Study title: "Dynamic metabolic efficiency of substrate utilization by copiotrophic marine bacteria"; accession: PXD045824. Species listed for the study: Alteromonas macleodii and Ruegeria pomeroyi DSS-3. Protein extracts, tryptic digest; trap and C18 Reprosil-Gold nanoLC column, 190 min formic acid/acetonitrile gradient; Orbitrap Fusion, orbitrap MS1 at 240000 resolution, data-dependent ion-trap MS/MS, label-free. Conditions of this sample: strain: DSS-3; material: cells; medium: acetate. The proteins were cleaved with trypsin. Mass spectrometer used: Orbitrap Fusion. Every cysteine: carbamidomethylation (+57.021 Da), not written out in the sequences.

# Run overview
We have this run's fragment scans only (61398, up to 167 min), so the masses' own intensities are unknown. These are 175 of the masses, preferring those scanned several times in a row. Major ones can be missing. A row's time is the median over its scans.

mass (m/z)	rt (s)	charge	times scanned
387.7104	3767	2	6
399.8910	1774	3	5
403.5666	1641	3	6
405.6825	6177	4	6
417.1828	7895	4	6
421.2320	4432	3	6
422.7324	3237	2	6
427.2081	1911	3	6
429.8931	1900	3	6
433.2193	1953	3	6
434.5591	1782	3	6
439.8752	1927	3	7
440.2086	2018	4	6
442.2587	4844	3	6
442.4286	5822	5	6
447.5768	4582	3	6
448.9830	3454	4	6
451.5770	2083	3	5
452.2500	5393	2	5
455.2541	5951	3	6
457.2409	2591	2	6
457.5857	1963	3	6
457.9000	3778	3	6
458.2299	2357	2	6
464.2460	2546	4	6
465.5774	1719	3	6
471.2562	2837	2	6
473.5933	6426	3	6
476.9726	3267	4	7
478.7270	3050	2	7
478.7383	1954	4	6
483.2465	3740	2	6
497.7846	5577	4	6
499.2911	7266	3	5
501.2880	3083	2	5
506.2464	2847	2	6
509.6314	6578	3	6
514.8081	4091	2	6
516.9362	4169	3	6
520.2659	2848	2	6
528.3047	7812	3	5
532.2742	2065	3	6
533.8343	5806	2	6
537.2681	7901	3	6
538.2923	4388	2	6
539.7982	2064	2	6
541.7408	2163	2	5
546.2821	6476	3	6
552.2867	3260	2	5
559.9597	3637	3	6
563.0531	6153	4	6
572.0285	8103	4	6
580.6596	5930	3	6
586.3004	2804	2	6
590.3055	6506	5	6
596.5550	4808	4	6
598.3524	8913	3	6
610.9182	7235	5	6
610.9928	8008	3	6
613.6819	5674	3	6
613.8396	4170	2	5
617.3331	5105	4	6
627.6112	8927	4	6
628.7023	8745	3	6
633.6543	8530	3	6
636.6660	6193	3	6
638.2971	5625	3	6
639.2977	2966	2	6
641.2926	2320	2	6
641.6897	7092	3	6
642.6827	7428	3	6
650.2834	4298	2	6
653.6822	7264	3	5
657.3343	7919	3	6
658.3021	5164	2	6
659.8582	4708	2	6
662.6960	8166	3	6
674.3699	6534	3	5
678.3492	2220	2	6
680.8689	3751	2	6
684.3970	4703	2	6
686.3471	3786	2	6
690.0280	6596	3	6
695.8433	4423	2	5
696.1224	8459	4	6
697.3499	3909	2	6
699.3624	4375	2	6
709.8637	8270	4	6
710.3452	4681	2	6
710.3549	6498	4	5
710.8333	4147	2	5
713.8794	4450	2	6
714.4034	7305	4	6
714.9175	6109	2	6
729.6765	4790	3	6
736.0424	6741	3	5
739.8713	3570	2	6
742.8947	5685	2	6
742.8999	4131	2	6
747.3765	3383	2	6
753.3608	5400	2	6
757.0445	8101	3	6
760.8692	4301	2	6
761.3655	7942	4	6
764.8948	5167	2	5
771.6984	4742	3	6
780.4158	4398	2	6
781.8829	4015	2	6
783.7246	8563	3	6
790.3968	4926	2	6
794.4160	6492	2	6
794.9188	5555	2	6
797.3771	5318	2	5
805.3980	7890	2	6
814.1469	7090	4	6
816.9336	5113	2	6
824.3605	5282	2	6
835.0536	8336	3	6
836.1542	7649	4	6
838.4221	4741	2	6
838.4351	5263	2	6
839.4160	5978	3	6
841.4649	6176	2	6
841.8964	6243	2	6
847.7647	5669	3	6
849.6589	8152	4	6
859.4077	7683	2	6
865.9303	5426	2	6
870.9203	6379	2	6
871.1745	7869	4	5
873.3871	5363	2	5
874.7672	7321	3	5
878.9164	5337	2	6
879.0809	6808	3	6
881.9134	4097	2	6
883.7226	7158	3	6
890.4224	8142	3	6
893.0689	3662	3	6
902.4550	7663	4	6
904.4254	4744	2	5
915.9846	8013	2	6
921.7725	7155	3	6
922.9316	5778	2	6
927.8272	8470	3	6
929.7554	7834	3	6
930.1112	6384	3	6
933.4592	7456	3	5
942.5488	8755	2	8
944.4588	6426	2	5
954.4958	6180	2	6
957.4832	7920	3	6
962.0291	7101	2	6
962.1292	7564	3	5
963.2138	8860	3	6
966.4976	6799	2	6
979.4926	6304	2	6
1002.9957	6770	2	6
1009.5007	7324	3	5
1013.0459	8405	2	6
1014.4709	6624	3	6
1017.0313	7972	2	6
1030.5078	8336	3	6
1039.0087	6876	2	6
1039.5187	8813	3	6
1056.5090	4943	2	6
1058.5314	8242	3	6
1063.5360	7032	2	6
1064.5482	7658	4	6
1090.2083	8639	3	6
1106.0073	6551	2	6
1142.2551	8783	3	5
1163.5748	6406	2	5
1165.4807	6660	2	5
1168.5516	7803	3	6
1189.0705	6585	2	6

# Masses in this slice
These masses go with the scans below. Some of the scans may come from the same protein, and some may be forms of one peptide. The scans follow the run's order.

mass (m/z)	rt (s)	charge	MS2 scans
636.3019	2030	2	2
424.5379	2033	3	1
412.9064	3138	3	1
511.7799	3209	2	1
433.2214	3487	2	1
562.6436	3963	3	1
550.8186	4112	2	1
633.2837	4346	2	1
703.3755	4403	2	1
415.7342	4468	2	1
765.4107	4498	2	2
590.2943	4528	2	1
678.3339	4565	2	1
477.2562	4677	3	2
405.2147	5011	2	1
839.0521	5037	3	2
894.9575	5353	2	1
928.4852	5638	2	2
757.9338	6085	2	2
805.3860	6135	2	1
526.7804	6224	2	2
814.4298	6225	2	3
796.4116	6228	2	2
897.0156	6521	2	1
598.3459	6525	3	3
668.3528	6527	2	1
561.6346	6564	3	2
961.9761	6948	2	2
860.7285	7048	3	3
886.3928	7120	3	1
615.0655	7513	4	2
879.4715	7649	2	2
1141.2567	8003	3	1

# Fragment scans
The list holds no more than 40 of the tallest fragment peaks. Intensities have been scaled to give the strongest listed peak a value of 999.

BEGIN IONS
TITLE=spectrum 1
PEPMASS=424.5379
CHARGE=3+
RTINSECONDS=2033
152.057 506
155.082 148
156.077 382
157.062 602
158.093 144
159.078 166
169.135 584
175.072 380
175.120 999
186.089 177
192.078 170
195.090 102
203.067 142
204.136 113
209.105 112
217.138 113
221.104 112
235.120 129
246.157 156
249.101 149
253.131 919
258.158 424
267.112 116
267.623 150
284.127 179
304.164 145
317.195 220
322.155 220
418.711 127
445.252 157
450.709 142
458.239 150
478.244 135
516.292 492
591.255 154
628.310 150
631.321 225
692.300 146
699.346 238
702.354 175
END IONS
Fragment matches:
175.120 y1
246.157 y2
317.195 y3
445.252 y4
516.292 y5
631.321 y6
702.354 y7
186.089 b2
158.093 a2
284.127 internal-PAD
Sequences that fit: {"ANADTPADAQAAR": "99%"}
Protein: Pyruvate, phosphate dikinase (ppdK, Q5LTQ4)

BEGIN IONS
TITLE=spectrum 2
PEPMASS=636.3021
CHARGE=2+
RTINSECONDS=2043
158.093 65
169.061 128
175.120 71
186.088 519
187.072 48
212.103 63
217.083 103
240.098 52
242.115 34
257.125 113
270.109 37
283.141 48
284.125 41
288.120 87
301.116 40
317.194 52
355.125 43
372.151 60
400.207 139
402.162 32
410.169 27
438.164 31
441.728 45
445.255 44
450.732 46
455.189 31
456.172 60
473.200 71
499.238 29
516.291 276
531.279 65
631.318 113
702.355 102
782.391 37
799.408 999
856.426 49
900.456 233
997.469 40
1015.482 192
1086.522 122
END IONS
The same neutral mass as scan 1, in a different charge state and at about the same time. Shared peaks include scan 1's b2, y1, y3, y4, y5, y6 and y7.
Fragment matches:
175.120 y1
317.194 y3
445.255 y4
516.291 y5
631.318 y6
702.355 y7
799.408 y8
400.207 y8²⁺
900.456 y9
450.732 y9²⁺
1015.482 y10
1086.522 y11
186.088 b2
257.125 b3
372.151 b4
473.200 b5
441.728 y9-H2O²⁺
997.469 y10-H2O
499.238 y10-H2O²⁺
169.061 b2-NH3
240.098 b3-NH3
355.125 b4-NH3
455.189 b5-H2O
456.172 b5-NH3
158.093 a2
187.072 internal-AD
217.083 internal-DT
270.109 internal-ADT-H2O
284.125 internal-PAD
288.120 internal-ADT
301.116 internal-NAD
402.162 internal-NADT
Sequences that fit: {"ANADTPADAQAAR": "99%"}
Protein: Pyruvate, phosphate dikinase (ppdK, Q5LTQ4)

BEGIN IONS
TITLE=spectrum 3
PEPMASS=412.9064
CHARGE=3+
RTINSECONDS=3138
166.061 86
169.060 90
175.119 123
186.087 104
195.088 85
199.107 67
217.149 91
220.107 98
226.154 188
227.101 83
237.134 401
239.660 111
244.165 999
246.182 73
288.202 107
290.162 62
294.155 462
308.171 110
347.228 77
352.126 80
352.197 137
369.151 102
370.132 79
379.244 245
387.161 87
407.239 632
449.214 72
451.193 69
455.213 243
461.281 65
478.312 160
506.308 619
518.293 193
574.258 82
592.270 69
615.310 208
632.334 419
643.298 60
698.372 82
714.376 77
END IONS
Fragment matches:
246.182 y2
347.228 y3
518.293 y5
632.334 y6
237.134 b2
294.155 b3
407.239 b4
506.308 b5
615.310 y6-NH3
714.376 y7-NH3
379.244 a4
478.312 a5
195.088 internal-HG
308.171 internal-HGL
387.161 internal-NGNT
Sequences that fit: {"VHGLVVNGNTVK": "99%"}
Protein: RNA-directed DNA polymerase (SPO1047, Q5LUK7)

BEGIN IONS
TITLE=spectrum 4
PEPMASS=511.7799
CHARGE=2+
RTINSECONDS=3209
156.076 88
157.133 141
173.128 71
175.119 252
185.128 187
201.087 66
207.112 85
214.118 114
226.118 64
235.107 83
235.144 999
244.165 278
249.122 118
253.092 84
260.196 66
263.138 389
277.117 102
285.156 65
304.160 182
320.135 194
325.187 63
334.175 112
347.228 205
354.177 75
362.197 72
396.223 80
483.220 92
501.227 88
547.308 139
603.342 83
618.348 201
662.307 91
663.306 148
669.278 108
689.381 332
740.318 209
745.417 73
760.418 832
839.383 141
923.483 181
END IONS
Fragment matches:
260.196 y2
347.228 y3
547.308 y5
618.348 y6
689.381 y7
760.418 y8
923.483 y9
263.138 b2
334.175 b3
235.144 a2
201.087 internal-AE
207.112 internal-YA-CO
214.118 internal-AAA
235.107 internal-YA
285.156 internal-AAAA
Sequences that fit: {"VYAAAAESIK": "99%"}
Protein: Betaine-aldehyde dehydrogenase (betB, Q5LWM7)

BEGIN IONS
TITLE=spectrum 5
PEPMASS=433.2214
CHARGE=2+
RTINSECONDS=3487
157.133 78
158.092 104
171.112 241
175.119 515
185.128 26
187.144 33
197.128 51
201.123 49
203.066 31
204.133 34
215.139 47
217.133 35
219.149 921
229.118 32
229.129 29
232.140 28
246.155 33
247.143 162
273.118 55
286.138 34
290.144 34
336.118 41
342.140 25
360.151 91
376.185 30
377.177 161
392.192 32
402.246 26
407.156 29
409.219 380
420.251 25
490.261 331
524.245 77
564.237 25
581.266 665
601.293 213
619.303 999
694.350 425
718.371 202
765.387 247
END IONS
Fragment matches:
175.119 y1
290.144 y2
377.177 y3
490.261 y4
619.303 y5
718.371 y6
247.143 b2
376.185 b3
158.092 y1-NH3
273.118 y2-NH3
360.151 y3-NH3
601.293 y5-H2O
219.149 a2
201.123 internal-LS
203.066 internal-SD
229.118 internal-VE
Sequences that fit: {"FVELSDR": "90%"}
Protein: Pyruvate, phosphate dikinase (ppdK, Q5LTQ4)
Likely also present: VAIGDYAR (2+, m/z 432.73): b2 171.112, y2 246.155, y3 409.219, y4 524.245, y5 581.266, y6 694.350, y7 765.387

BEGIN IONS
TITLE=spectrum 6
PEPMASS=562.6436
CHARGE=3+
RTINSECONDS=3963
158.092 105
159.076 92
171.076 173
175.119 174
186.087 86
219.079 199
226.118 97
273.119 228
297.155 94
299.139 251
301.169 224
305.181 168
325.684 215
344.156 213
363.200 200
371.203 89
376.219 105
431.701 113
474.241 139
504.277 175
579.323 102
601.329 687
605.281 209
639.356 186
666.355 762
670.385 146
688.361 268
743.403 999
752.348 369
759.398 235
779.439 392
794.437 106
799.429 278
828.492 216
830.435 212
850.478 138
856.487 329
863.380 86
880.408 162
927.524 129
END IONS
Fragment matches:
305.181 y3
376.219 y4
504.277 y6
601.329 y7
301.169 y7²⁺
688.361 y8
759.398 y9
830.435 y10
371.203 b3
743.403 b7
856.487 b8
927.524 b9
363.200 b7-H2O²⁺
828.492 a8
159.076 internal-TG
226.118 internal-PGA
297.155 internal-PGAA
Sequences that fit: {"RDVLTTGIAASPGAATGK": "99%"}
Protein: Pyruvate, phosphate dikinase (ppdK, Q5LTQ4)

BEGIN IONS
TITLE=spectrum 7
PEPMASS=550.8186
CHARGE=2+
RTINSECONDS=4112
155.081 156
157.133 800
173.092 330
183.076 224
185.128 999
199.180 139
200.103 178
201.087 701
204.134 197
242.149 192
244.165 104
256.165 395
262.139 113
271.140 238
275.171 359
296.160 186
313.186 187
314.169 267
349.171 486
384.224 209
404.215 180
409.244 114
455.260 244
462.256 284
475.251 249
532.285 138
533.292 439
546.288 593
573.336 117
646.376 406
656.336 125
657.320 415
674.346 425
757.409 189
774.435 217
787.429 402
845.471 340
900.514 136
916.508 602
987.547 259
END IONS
Fragment matches:
262.139 y2
349.171 y3
462.256 y4
533.292 y5
646.376 y6
774.435 y7
845.471 y8
916.508 y9
987.547 y10
185.128 b2
256.165 b3
455.260 b5
757.409 y7-NH3
157.133 a2
200.103 internal-AQ
242.149 internal-QL
271.140 internal-AAQ
313.186 internal-AQL
384.224 internal-AAQL
Sequences that fit: {"LAAAQLAISDK": "99%"}
Protein: Pyruvate, phosphate dikinase (ppdK, Q5LTQ4)
Likely also present: EALLQAAEAGK (2+, m/z 550.80): b2 201.087, y2 204.134, y3 275.171, b3 314.169, y4 404.215, y5 475.251, y6 546.288, y7 674.346, y8 787.429, y9 900.514

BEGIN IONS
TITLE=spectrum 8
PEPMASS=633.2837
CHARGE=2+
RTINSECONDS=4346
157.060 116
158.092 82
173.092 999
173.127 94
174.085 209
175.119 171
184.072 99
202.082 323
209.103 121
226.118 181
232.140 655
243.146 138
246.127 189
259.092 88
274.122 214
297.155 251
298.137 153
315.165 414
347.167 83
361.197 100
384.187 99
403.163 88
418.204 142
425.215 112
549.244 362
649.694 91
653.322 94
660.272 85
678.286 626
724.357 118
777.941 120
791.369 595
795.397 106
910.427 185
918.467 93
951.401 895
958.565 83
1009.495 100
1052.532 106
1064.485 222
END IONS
Fragment matches:
175.119 y1
232.140 y2
347.167 y3
418.204 y4
549.244 y5
678.286 y6
791.369 y7
951.401 y8
1064.485 y9
202.082 b2
315.165 b3
158.092 y1-NH3
660.272 y6-H2O
184.072 b2-H2O
297.155 b3-H2O
298.137 b3-NH3
174.085 a2
246.127 internal-LC-CO
274.122 internal-LC
403.163 internal-CIE
Sequences that fit: {"NSLCIEMADGR": "99%"}
Protein: Phosphatidylserine decarboxylase proenzyme (psd, Q5LKT7)

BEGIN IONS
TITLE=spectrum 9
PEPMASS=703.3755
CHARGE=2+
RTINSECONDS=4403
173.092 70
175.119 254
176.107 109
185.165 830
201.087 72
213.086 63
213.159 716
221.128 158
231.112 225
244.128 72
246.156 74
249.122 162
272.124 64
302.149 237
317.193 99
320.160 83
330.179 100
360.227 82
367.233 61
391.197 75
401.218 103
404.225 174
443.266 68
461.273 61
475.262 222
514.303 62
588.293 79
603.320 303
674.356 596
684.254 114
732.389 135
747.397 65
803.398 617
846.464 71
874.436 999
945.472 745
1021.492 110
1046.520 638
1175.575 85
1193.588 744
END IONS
Fragment matches:
175.119 y1
246.156 y2
317.193 y3
404.225 y4
475.262 y5
603.320 y6
674.356 y7
803.398 y8
874.436 y9
945.472 y10
1046.520 y11
1193.588 y12
213.159 b2
360.227 b3
461.273 b4
732.389 b7
1175.575 y12-H2O
588.293 y12-H2O²⁺
443.266 b4-H2O
514.303 b5-H2O
185.165 a2
173.092 internal-TA
201.087 internal-AE
221.128 internal-FT-CO
231.112 internal-FT-H2O
244.128 internal-TAA
249.122 internal-FT
272.124 internal-AAE
302.149 internal-FTA-H2O
320.160 internal-FTA
391.197 internal-FTAA
Sequences that fit: {"IVFTAAEAQASAAR": "99%"}
Protein: Pyruvate, phosphate dikinase (ppdK, Q5LTQ4)

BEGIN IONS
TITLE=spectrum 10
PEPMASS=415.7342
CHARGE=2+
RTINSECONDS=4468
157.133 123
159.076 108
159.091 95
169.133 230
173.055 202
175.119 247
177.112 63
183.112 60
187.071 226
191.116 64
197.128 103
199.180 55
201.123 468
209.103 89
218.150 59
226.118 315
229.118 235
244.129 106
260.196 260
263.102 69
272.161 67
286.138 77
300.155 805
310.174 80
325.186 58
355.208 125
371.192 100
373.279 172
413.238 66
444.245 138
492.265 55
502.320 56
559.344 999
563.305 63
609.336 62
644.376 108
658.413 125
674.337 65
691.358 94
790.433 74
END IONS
Fragment matches:
260.196 y2
373.279 y3
502.320 y4
559.344 y5
658.413 y6
173.055 b2
244.129 a3
286.138 internal-VGE
413.238 internal-GELL
Sequences that fit: {"DGVGELLK": "99%"}
Protein: Pyruvate, phosphate dikinase (ppdK, Q5LTQ4)
Likely also present: DLAAAFDAPVQAHHAK (4+, m/z 416.21): y2 218.150, b2 229.118, b3 300.155, y3 355.208, b4 371.192, y4 492.265, y5 563.305, y6 691.358, y7 790.433

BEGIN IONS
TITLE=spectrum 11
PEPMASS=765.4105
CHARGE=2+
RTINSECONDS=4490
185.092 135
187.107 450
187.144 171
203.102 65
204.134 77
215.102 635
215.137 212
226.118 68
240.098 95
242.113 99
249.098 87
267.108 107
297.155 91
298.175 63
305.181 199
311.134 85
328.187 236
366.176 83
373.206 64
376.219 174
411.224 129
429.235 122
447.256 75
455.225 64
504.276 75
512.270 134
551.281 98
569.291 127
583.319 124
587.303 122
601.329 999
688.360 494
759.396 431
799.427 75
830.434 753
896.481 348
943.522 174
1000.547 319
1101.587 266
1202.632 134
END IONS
Relative to scan 6, the neutral mass is about 156.10 Da lighter. The peaks in common include scan 6's y3, y4, y6, y7, y8, y9 and y10. Shifted by that mass: scan 6's b3 to 215.102 (b2 here), b7 to 587.303 (b6 here).
Fragment matches:
204.134 y2
305.181 y3
376.219 y4
447.256 y5
504.276 y6
601.329 y7
688.360 y8
759.396 y9
830.434 y10
943.522 y11
1000.547 y12
1101.587 y13
1202.632 y14
215.102 b2
328.187 b3
429.235 b4
587.303 b6
583.319 y7-H2O
411.224 b4-H2O
512.270 b5-H2O
569.291 b6-H2O
187.107 a2
185.092 internal-SP
187.144 internal-LT-CO
203.102 internal-TT
215.137 internal-LT
226.118 internal-PGA
242.113 internal-SPG
297.155 internal-PGAA
373.206 internal-LTTG
455.225 internal-PGAATG
Sequences that fit: {"DVLTTGIAASPGAATGK": "99%"}
Protein: Pyruvate, phosphate dikinase (ppdK, Q5LTQ4)

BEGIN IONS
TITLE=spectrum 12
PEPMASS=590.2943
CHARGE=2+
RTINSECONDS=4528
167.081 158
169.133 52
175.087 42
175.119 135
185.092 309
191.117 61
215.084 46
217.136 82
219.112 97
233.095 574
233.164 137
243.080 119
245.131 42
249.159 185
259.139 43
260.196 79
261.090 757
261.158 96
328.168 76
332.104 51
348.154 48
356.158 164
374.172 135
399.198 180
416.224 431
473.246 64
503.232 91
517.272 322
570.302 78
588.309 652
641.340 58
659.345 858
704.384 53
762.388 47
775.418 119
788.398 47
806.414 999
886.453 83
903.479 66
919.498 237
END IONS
Fragment matches:
175.119 y1
416.224 y4
517.272 y5
259.139 y5²⁺
588.309 y6
659.345 y7
806.414 y8
919.498 y9
261.090 b2
374.172 b3
399.198 y4-NH3
570.302 y6-H2O
641.340 y7-H2O
788.398 y8-H2O
243.080 b2-H2O
503.232 b4-H2O
233.095 a2
167.081 internal-PS-H2O
185.092 internal-PS
191.117 internal-FA-CO
217.136 internal-MI-CO
219.112 internal-FA
233.164 internal-IF-CO
245.131 internal-MI
261.158 internal-IF
Sequences that fit: {"EMIFAATPSGR": "99%"}
Protein: Pyruvate, phosphate dikinase (ppdK, Q5LTQ4)

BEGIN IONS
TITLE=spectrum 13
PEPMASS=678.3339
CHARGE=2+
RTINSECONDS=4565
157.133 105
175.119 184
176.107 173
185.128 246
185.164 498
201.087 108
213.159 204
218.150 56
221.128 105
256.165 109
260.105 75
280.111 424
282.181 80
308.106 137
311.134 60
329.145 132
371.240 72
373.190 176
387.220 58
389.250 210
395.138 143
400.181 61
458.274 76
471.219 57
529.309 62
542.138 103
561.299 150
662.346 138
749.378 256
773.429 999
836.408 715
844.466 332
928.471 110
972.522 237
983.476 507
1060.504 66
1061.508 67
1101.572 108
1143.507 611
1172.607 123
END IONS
Fragment matches:
175.119 y1
389.250 y3
561.299 y5
662.346 y6
749.378 y7
836.408 y8
983.476 y9
1143.507 y10
213.159 b2
373.190 b3
371.240 y3-H2O
185.164 a2
260.105 internal-VC
280.111 internal-CF-CO
308.106 internal-CF
395.138 internal-CFS
Sequences that fit: {"IVCFSSTGDTLR": "99%"}
Protein: Phosphatidylserine decarboxylase proenzyme (psd, Q5LKT7)

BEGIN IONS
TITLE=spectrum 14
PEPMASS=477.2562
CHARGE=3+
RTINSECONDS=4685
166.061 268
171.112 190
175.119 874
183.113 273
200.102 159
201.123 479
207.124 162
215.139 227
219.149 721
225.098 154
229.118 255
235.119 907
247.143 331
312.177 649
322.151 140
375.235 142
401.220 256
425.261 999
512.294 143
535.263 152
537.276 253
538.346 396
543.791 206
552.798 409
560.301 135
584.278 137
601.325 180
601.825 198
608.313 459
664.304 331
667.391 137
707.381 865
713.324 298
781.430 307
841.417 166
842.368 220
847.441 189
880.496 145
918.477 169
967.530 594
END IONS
Fragment matches:
175.119 y1
312.177 y2
425.261 y3
538.346 y4
667.391 y5
781.430 y6
880.496 y7
967.530 y8
552.798 y9²⁺
601.325 y10²⁺
401.220 y10³⁺
229.118 b2
543.791 y9-H2O²⁺
201.123 a2
207.124 internal-PH-CO
225.098 internal-HS
235.119 internal-PH
322.151 internal-PHS
535.263 internal-PHSVN
664.304 internal-PHSVNE
601.825 y10²⁺ 13C
Sequences that fit: {"IDPHSVNELLHR": "99%"}
Protein: Pyruvate, phosphate dikinase (ppdK, Q5LTQ4)

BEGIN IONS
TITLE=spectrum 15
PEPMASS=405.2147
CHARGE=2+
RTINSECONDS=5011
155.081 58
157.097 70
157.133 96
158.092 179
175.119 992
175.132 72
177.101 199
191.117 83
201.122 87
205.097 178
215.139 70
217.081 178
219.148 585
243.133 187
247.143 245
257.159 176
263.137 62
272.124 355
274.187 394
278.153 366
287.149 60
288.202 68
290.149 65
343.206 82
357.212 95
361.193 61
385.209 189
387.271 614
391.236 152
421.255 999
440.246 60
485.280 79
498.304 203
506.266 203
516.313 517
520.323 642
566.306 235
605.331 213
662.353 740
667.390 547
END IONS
Fragment matches:
278.153 y2
391.236 y3
506.266 y4
605.331 y5
662.353 y6
205.097 b2
177.101 a2
Sequences that fit: {"FGVDLMK": "99%"}
Protein: Metallo-beta-lactamase domain-containing protein (SPO1373, Q5LTP0)
Likely also present: AAFVFVR (2+, m/z 405.24): y1 175.119, y2 274.187, b3 290.149, y3 421.255, y4 520.323, y5 667.390

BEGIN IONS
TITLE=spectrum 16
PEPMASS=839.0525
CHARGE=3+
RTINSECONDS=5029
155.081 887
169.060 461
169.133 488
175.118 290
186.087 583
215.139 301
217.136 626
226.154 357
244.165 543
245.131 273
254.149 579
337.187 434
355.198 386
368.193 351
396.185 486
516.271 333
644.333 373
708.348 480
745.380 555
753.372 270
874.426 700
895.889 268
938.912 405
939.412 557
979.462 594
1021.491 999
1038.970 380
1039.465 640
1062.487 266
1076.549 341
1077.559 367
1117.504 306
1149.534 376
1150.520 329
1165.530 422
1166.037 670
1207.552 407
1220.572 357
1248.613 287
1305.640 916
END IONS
Fragment matches:
175.118 y1
753.372 y6
979.462 y8
1150.520 y10
1207.552 y11
938.912 y17²⁺
1038.970 y19²⁺
1165.530 y22²⁺
186.087 b2
1220.572 y23-H2O²⁺
169.060 b2-NH3
254.149 internal-PGV
355.198 internal-PGVT
939.412 y17²⁺ 13C
1039.465 y19²⁺ 13C
1166.037 y22²⁺ 13C
Sequences that fit: {"GQPGVTVSVCGEHGGNPESIAFCR": "90%"}
Protein: Pyruvate, phosphate dikinase (ppdK, Q5LTQ4)
Likely also present: LMQGGGLFETGAGGSAPK (2+, m/z 839.42): y2 244.165, b2 245.131, y8 644.333, y9 745.380, y10 874.426, y11 1021.491, y14 1248.613, y15 1305.640

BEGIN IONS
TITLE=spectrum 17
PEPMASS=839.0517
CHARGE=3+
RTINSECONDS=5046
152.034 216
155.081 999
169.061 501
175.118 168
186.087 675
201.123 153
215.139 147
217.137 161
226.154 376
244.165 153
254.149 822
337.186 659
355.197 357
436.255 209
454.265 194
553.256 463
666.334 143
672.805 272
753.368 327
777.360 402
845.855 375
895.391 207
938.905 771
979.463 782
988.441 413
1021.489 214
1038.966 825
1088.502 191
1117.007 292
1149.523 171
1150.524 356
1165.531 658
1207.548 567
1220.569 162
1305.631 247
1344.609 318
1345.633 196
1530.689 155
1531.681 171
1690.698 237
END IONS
The same precursor as scan 16 and at about the same time. Shared peaks include scan 16's y1, y6, y8, y10, y11, y17²⁺, y19²⁺ and y22²⁺.
Fragment matches:
175.118 y1
553.256 y4
666.334 y5
753.368 y6
979.463 y8
1150.524 y10
1207.548 y11
1344.609 y12
672.805 y12²⁺
1530.689 y14
1690.698 y15
845.855 y15²⁺
895.391 y16²⁺
938.905 y17²⁺
988.441 y18²⁺
1038.966 y19²⁺
1088.502 y20²⁺
1117.007 y21²⁺
1165.531 y22²⁺
777.360 y22³⁺
186.087 b2
1220.569 y23-H2O²⁺
169.061 b2-NH3
155.081 internal-PG
201.123 internal-VT
254.149 internal-PGV
355.197 internal-PGVT
454.265 internal-PGVTV
1531.681 y14 13C
Sequences that fit: {"GQPGVTVSVCGEHGGNPESIAFCR": "99%"}
Protein: Pyruvate, phosphate dikinase (ppdK, Q5LTQ4)

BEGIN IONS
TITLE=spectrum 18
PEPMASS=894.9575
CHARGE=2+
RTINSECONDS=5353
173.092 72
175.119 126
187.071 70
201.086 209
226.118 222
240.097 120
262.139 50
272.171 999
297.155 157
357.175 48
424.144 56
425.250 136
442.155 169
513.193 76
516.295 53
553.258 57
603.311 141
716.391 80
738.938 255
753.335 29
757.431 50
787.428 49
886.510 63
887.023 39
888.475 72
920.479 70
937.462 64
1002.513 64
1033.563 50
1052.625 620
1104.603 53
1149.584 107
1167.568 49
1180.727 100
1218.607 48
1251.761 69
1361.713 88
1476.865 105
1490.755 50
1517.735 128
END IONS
Fragment matches:
175.119 y1
272.171 y2
920.479 y7
1033.563 y8
1104.603 y9
1361.713 y12
187.071 b2
357.175 b4
1517.735 b15
Sequences that fit: {"DALGAGAEALYLEKDPR": "99%"}
Protein: Pyruvate, phosphate dikinase (ppdK, Q5LTQ4)

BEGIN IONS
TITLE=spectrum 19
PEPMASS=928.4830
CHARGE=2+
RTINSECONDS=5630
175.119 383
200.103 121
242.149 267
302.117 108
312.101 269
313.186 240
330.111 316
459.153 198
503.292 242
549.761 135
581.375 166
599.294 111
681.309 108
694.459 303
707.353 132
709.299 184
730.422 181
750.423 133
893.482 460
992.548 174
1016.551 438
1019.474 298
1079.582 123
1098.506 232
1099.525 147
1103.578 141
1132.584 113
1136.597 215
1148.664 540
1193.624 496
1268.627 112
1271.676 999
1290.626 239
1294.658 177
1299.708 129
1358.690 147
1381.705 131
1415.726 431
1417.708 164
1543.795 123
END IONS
Fragment matches:
175.119 y1
707.353 y6
1016.551 y9
1103.578 y10
1271.676 y12
1358.690 y13
1415.726 y14
1543.795 y15
242.149 b3
313.186 b4
1132.584 b13-NH3
Sequences that fit: {"GALAQGSPASPVLSNISMR": "99%"}
Protein: RNA-directed DNA polymerase (SPO1047, Q5LUK7)

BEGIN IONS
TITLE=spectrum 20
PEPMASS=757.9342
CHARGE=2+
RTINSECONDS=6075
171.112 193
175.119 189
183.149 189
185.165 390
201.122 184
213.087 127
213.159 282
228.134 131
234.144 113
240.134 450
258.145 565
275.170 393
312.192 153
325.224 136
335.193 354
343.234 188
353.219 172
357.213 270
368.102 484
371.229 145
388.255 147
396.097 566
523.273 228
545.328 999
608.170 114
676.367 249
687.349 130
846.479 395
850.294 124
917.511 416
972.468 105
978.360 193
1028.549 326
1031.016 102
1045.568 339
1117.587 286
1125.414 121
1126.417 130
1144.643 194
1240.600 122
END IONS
Fragment matches:
234.144 y2
335.193 y3
545.328 y5
676.367 y6
846.479 y8
917.511 y9
1045.568 y10
1144.643 y11
171.112 b2
258.145 b3
371.229 b4
1028.549 y10-NH3
240.134 b3-H2O
353.219 b4-H2O
343.234 a4
185.165 internal-LV-CO
201.122 internal-SL
213.159 internal-LV
228.134 internal-VQ
312.192 internal-PIT
357.213 internal-GSLV
Sequences that fit: {"IGSLVQAGLMPITSK": "99%"}
Protein: RNA-directed DNA polymerase (SPO1047, Q5LUK7)

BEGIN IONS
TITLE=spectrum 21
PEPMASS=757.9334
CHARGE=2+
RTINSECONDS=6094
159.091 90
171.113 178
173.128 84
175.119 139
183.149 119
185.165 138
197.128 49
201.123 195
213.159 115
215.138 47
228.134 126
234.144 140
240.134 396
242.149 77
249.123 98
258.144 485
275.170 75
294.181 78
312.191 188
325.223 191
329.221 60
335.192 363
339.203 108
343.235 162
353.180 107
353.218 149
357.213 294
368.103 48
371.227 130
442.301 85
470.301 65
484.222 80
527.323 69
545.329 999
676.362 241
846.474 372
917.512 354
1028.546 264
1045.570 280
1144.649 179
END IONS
Same precursor as scan 20 and at about the same time. Recurring here: scan 20's b3, b4, y2, y3, y5, y8, y9 and y10.
Fragment matches:
234.144 y2
335.192 y3
545.329 y5
846.474 y8
917.512 y9
1045.570 y10
171.113 b2
258.144 b3
371.227 b4
470.301 b5
527.323 y5-H2O
1028.546 y10-NH3
240.134 b3-H2O
353.218 b4-H2O
343.235 a4
442.301 a5
173.128 internal-SL-CO
185.165 internal-LV-CO
197.128 internal-IT-H2O
201.123 internal-SL
213.159 internal-LV
215.138 internal-IT
228.134 internal-VQ
242.149 internal-AGL
294.181 internal-PIT-H2O
312.191 internal-PIT
357.213 internal-GSLV
Sequences that fit: {"IGSLVQAGLMPITSK": "99%"}
Protein: RNA-directed DNA polymerase (SPO1047, Q5LUK7)

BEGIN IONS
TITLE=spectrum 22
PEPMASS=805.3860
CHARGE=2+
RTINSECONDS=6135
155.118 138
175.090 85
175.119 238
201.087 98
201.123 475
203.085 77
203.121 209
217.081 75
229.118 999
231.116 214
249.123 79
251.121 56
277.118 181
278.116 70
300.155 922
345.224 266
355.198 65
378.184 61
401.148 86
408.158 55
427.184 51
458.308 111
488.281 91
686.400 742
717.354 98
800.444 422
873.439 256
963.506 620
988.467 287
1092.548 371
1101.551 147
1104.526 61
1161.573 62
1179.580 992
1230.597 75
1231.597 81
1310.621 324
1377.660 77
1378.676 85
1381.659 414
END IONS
Fragment matches:
175.119 y1
345.224 y3
458.308 y4
686.400 y6
800.444 y7
963.506 y8
1092.548 y9
1179.580 y10
1310.621 y11
1381.659 y12
229.118 b2
300.155 b3
1161.573 y10-H2O
201.123 a2
175.090 internal-AM-CO
201.087 internal-EA
203.085 internal-AM
217.081 internal-SE
Sequences that fit: {"VEAMSEYNPMLGLR": "99%"}
Protein: Pyruvate, phosphate dikinase (ppdK, Q5LTQ4)

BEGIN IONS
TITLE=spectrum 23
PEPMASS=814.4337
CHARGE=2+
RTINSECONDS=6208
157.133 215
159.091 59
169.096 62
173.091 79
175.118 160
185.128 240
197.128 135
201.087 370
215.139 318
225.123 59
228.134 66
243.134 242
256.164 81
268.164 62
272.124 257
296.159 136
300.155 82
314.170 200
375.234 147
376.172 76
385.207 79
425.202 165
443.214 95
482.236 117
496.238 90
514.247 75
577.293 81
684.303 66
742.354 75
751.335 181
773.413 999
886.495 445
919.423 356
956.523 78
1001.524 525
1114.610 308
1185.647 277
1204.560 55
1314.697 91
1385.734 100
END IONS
Fragment matches:
175.118 y1
375.234 y3
577.293 y5
773.413 y7
886.495 y8
1001.524 y9
1114.610 y10
1185.647 y11
1314.697 y12
1385.734 y13
243.134 b2
314.170 b3
443.214 b4
514.247 b5
742.354 b7
225.123 b2-H2O
296.159 b3-H2O
425.202 b4-H2O
496.238 b5-H2O
215.139 a2
157.133 internal-LA-CO
173.091 internal-AE-CO
185.128 internal-LA
197.128 internal-PV
201.087 internal-AE
272.124 internal-AEA
300.155 internal-ALD
385.207 internal-LAEA
Sequences that fit: {"ELAEALDLPVSDVTR": "99%"}
Protein: Pyruvate, phosphate dikinase (ppdK, Q5LTQ4)

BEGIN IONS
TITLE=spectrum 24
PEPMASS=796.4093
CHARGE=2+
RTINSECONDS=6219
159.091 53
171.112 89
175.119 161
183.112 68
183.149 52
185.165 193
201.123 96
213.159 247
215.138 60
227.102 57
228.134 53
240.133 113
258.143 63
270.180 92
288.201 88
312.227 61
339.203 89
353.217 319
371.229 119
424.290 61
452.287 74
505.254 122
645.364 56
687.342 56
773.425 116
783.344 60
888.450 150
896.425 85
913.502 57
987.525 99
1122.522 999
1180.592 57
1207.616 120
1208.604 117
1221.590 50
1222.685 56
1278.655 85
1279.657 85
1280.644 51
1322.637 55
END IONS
Fragment matches:
175.119 y1
505.254 y4
783.344 y6
896.425 y7
1122.522 y9
1221.590 y10
1322.637 y11
171.112 b2
270.180 b3
371.229 b4
353.217 b4-H2O
452.287 b5-H2O
183.112 internal-VT-H2O
201.123 internal-VT
227.102 internal-PE
240.133 internal-GVT-H2O
258.143 internal-GVT
Sequences that fit: {"LGVTVPEIYDMQAR": "99%"}
Protein: Pyruvate, phosphate dikinase (ppdK, Q5LTQ4)

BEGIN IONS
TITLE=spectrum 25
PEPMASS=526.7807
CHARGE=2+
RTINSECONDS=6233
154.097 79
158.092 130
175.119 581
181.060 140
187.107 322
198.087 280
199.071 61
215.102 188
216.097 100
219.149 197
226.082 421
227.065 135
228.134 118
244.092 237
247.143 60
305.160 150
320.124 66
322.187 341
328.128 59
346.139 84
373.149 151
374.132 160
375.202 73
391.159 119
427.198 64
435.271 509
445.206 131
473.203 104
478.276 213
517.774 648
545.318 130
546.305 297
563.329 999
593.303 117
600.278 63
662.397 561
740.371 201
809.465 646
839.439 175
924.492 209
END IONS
Fragment matches:
175.119 y1
322.187 y2
435.271 y3
563.329 y4
662.397 y5
809.465 y6
924.492 y7
244.092 b2
391.159 b3
158.092 y1-NH3
305.160 y2-NH3
545.318 y4-H2O
546.305 y4-NH3
226.082 b2-H2O
227.065 b2-NH3
373.149 b3-H2O
374.132 b3-NH3
473.203 b4-NH3
600.278 b5-H2O
216.097 a2
517.774 precursor-H2O²⁺
219.149 internal-FV-CO
228.134 internal-VQ
247.143 internal-FV
375.202 internal-FVQ
Sequences that fit: {"QDFVQLFR": "99%"}
Protein: Pyruvate, phosphate dikinase (ppdK, Q5LTQ4)
Likely also present: DVVFDFGVR (2+, m/z 527.27): b2 215.102, y4 478.276, y5 593.303, y6 740.371, y7 839.439

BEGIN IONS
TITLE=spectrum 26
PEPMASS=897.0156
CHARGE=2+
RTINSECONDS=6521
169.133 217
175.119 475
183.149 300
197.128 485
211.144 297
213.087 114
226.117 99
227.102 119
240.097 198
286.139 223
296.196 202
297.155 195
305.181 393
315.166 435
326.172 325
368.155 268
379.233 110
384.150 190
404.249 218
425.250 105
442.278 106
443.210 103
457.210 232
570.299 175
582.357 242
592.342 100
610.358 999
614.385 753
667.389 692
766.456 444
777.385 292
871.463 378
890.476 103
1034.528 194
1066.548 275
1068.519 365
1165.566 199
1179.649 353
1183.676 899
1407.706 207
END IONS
Fragment matches:
305.181 y3
404.249 y4
614.385 y6
1183.676 y11
592.342 y11²⁺
315.166 b3
610.358 b6
1066.548 b10
1179.649 b11
297.155 b3-H2O
582.357 a6
296.196 internal-PVV
326.172 internal-EPV
457.210 internal-PEVM
Sequences that fit: {"KGEPVVPEVMIPLVSAK": "90%"}
Protein: Pyruvate, phosphate dikinase (ppdK, Q5LTQ4)

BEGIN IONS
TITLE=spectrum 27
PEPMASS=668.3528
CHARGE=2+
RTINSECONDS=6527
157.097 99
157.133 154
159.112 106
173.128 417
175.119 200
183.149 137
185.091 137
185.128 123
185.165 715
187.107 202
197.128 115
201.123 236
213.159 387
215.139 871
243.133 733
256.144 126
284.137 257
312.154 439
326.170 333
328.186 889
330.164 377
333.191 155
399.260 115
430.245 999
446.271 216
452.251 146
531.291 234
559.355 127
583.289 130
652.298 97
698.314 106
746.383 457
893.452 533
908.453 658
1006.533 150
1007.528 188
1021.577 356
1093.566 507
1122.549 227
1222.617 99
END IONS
Fragment matches:
333.191 y2
430.245 y3
531.291 y4
746.383 y6
893.452 y7
1006.533 y8
1093.566 y9
1222.617 y10
243.133 b2
330.164 b3
312.154 b3-H2O
215.139 a2
173.128 internal-SL-CO
201.123 internal-SL
256.144 internal-PW-CO
284.137 internal-PW
1007.528 y8 13C
Sequences that fit: {"LESLFSQTPWK": "99%"}
Protein: RNA-directed DNA polymerase (SPO1047, Q5LUK7)

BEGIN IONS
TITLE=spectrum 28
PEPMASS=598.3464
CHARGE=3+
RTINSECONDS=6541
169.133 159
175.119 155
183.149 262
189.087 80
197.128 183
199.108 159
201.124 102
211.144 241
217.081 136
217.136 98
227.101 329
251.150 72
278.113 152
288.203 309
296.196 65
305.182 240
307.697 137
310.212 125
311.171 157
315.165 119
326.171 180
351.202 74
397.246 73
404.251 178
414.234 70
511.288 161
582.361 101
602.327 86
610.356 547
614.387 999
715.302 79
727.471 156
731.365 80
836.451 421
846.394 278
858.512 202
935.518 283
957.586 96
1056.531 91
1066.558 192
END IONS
Same neutral mass as scan 26, at another charge and at about the same time. The peaks in common include that scan's b3, b6, b10, y3, y4 and y6.
Fragment matches:
305.182 y3
404.251 y4
614.387 y6
307.697 y6²⁺
727.471 y7
858.512 y8
957.586 y9
315.165 b3
511.288 b5
610.356 b6
836.451 b8
935.518 b9
1066.558 b10
201.124 y2-NH3
582.361 a6
169.133 internal-PV-CO
183.149 internal-IP-CO
197.128 internal-PV
199.108 internal-EP-CO
211.144 internal-IP
227.101 internal-EP
296.196 internal-PVV
310.212 internal-PLV
326.171 internal-EPV
397.246 internal-PLVS
Sequences that fit: {"KGEPVVPEVMIPLVSAK": "99%"}
Protein: Pyruvate, phosphate dikinase (ppdK, Q5LTQ4)
Likely also present: GGYFPVNPIDEAQDLR (3+, m/z 597.62): y1 175.119, b3 278.113, y2 288.203, y5 602.327, y6 731.365, y7 846.394, y9 1056.531

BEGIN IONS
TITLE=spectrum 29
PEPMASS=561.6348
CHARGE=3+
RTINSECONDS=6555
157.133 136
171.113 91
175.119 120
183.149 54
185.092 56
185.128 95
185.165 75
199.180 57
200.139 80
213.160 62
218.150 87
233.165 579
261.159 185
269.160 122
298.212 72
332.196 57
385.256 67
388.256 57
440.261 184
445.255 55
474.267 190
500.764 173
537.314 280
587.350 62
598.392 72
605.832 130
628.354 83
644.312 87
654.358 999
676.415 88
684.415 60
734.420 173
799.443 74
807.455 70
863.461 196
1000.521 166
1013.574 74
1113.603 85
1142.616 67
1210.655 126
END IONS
Fragment matches:
175.119 y1
474.267 y4
587.350 y5
734.420 y6
863.461 y7
1000.521 y8
500.764 y8²⁺
1113.603 y9
1210.655 y10
605.832 y10²⁺
654.358 y11²⁺
261.159 b2
233.165 a2
445.255 internal-PPLH
Sequences that fit: {"LFDPPLHEFLPTTR": "99%"}
Protein: Pyruvate, phosphate dikinase (ppdK, Q5LTQ4)

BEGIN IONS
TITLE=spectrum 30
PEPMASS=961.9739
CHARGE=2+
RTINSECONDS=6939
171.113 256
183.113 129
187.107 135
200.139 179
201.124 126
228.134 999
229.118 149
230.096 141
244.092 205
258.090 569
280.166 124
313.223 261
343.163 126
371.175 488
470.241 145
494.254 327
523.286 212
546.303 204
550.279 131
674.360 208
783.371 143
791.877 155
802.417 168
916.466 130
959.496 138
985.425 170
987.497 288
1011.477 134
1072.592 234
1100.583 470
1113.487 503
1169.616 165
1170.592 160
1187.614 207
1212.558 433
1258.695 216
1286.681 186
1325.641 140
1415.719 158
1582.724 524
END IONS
Fragment matches:
523.286 y4
783.371 y6
985.425 y8
1113.487 y10
1212.558 y11
1325.641 y12
1582.724 y14
171.113 b2
228.134 b3
200.139 a3
371.175 internal-LPC
470.241 internal-PCIV
Sequences that fit: {"GLGLPCIVGASDMEFQTK": "99%"}
Protein: Pyruvate, phosphate dikinase (ppdK, Q5LTQ4)

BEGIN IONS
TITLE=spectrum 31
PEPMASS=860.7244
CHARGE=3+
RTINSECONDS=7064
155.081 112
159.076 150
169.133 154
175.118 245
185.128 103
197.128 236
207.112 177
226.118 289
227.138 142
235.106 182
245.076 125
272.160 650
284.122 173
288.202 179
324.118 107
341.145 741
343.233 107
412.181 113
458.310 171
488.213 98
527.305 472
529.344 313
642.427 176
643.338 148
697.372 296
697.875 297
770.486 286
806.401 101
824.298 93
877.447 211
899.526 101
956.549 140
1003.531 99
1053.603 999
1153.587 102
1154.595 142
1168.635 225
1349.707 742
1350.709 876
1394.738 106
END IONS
Fragment matches:
175.118 y1
288.202 y2
458.310 y4
529.344 y5
642.427 y6
770.486 y7
899.526 y8
956.549 y9
1053.603 y10
527.305 y10²⁺
1168.635 y11
697.372 y13²⁺
235.106 b2
824.298 b7
207.112 a2
284.122 internal-PGE
341.145 internal-PQD
412.181 internal-PGEQ
488.213 internal-FPQD
697.875 y13²⁺ 13C
Sequences that fit: {"AYEDETDESFPQDPGEQLAAVLR": "99%"}
Protein: Pyruvate, phosphate dikinase (ppdK, Q5LTQ4)
Likely also present: SALVPVYLAYPEELR (2+, m/z 860.47): b2 159.076, b3 272.160, y5 643.338, y6 806.401, y9 1153.587, y11 1349.707

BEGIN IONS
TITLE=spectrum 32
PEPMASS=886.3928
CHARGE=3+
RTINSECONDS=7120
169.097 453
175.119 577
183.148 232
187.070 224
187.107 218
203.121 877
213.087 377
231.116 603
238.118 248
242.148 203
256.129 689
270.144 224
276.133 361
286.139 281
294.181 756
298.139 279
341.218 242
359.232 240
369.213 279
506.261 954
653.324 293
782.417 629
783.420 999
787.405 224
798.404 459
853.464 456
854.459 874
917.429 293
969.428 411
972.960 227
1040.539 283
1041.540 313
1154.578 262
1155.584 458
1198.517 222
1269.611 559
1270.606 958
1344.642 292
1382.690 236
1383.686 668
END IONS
Fragment matches: no assignments
Sequences that fit: unassigned

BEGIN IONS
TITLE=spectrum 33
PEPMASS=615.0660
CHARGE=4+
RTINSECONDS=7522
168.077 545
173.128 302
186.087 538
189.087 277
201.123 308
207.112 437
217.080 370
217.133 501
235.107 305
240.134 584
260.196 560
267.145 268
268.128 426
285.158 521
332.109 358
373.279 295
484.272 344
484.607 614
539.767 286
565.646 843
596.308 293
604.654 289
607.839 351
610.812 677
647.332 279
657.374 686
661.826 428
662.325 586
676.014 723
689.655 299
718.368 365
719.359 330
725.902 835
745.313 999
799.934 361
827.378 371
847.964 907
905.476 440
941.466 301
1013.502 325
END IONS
Fragment matches:
260.196 y2
373.279 y3
607.839 y11²⁺
657.374 y12²⁺
725.902 y13²⁺
484.272 y13³⁺
847.964 y15²⁺
565.646 y15³⁺
905.476 y16²⁺
676.014 y18³⁺
186.087 b2
285.158 b3
168.077 b2-H2O
267.145 b3-H2O
268.128 b3-NH3
745.313 b7-H2O
610.812 precursor-NH3⁴⁺
189.087 internal-SE-CO
207.112 internal-FS-CO
217.080 internal-SE
235.107 internal-FS
332.109 internal-SED
Sequences that fit: {"QGVFSEDPFHVLDRDGVGELLK": "90%"}
Protein: Pyruvate, phosphate dikinase (ppdK, Q5LTQ4)

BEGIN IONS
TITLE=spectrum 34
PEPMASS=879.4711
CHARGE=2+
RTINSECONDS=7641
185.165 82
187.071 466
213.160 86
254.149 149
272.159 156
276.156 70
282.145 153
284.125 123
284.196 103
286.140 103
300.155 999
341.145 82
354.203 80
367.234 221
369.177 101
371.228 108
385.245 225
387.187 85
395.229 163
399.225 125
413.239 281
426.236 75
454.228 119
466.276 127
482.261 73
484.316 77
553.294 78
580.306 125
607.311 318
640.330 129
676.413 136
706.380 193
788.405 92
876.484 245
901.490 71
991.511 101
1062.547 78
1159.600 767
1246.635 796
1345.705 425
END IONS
Fragment matches:
276.156 y2
607.311 y5
706.380 y6
876.484 y8
991.511 y9
1062.547 y10
1159.600 y11
580.306 y11²⁺
1246.635 y12
1345.705 y13
187.071 b2
300.155 b3
413.239 b4
371.228 y3-H2O
282.145 b3-H2O
395.229 b4-H2O
272.159 a3
385.245 a4
185.165 internal-IV-CO
213.160 internal-IV
284.125 internal-PAD
284.196 internal-GLI
286.140 internal-DGI
341.145 internal-PADG
454.228 internal-PADGI
553.294 internal-PADGIV
Sequences that fit: {"EGLIVSPADGIVSMIEK": "99%"}
Protein: Phosphatidylserine decarboxylase proenzyme (psd, Q5LKT7)

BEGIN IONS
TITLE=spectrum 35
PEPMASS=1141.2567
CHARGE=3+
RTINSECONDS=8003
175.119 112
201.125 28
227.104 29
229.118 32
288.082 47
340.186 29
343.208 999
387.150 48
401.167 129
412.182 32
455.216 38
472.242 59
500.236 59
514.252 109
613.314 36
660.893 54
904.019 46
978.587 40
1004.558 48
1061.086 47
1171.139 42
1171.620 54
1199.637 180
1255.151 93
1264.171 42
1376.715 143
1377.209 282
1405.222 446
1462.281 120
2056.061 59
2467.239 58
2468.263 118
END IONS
Fragment matches:
175.119 y1
343.208 y3
660.893 y12²⁺
1004.558 y19²⁺
1061.086 y20²⁺
1171.139 y22²⁺
1199.637 y23²⁺
1376.715 y26²⁺
1405.222 y27²⁺
387.150 b4
500.236 b5
613.314 b6
1255.151 y24-NH3²⁺
472.242 a5
201.125 internal-LS
227.104 internal-PE
229.118 internal-DL
288.082 internal-GDD
401.167 internal-GDDL
412.182 internal-GPEQ
1377.209 y26²⁺ 13C
Sequences that fit: {"VGDDLLGPEQGGYLSDIVASDAQLRPLLADPAR": "90%"}
Protein: Metallo-beta-lactamase domain-containing protein (SPO1373, Q5LTP0)

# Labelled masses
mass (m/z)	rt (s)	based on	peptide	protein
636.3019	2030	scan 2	ANADTPADAQAAR	ppdK
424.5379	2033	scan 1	ANADTPADAQAAR	ppdK
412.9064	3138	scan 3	VHGLVVNGNTVK	RNA-directed DNA polymerase (Q5LUK7)
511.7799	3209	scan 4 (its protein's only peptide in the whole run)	VYAAAAESIK	betB (rests on one peptide)
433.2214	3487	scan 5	FVELSDR	ppdK
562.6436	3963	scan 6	RDVLTTGIAASPGAATGK	ppdK
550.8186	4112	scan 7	LAAAQLAISDK	ppdK
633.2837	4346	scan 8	NSLCIEMADGR	psd
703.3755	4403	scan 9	IVFTAAEAQASAAR	ppdK
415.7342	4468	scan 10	DGVGELLK	ppdK
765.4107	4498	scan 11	DVLTTGIAASPGAATGK	ppdK
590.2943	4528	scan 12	EMIFAATPSGR	ppdK
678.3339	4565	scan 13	IVCFSSTGDTLR	psd
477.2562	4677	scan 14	IDPHSVNELLHR	ppdK
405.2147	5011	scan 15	FGVDLMK	Metallo-beta-lactamase domain-containing protein (Q5LTP0)
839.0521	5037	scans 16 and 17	GQPGVTVSVCGEHGGNPESIAFCR	ppdK
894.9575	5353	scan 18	DALGAGAEALYLEKDPR	ppdK
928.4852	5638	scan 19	GALAQGSPASPVLSNISMR	RNA-directed DNA polymerase (Q5LUK7)
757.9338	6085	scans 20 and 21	IGSLVQAGLMPITSK	RNA-directed DNA polymerase (Q5LUK7)
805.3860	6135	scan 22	VEAMSEYNPMLGLR	ppdK
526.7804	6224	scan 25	QDFVQLFR	ppdK
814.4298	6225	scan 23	ELAEALDLPVSDVTR	ppdK
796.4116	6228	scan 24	LGVTVPEIYDMQAR	ppdK
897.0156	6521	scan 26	KGEPVVPEVMIPLVSAK	ppdK
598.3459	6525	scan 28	KGEPVVPEVMIPLVSAK	ppdK
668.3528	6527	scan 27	LESLFSQTPWK	RNA-directed DNA polymerase (Q5LUK7)
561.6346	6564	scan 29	LFDPPLHEFLPTTR	ppdK
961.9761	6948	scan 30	GLGLPCIVGASDMEFQTK	ppdK
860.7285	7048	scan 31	AYEDETDESFPQDPGEQLAAVLR	ppdK
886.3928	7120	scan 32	not assigned	-
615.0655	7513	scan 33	QGVFSEDPFHVLDRDGVGELLK	ppdK
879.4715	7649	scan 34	EGLIVSPADGIVSMIEK	psd
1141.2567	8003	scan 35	VGDDLLGPEQGGYLSDIVASDAQLRPLLADPAR	Metallo-beta-lactamase domain-containing protein (Q5LTP0)

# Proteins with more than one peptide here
- Scans 1, 2, 5, 6, 7, 9, 10, 11, 12, 14, 16, 17, 18, 22, 23, 24, 25, 26, 28, 29, 30, 31 and 33: 20 peptides of Pyruvate, phosphate dikinase (ppdK, Q5LTQ4). These scans cover residues 100-106, 152-174, 245-261, 339-350, 358-389, 431-448, 508-520, 547-557, 570-577, 588-601, 606-620, 622-635, 639-652, 664-680, 761-782, 791-814 and 833-843 of its 849 residues.
- Scans 3, 19, 20, 21 and 27: 4 peptides of RNA-directed DNA polymerase (SPO1047, Q5LUK7). These scans cover residues 37-51, 182-200, 240-250 and 267-278 of its 322 residues.
- Scans 8, 13 and 34: 3 peptides of Phosphatidylserine decarboxylase proenzyme (psd, Q5LKT7). These scans cover residues 62-78, 140-150 and 165-176 of its 219 residues.
- Scans 15 and 35: 2 peptides of Metallo-beta-lactamase domain-containing protein (SPO1373, Q5LTP0). These scans cover residues 163-195 and 348-354 of its 522 residues.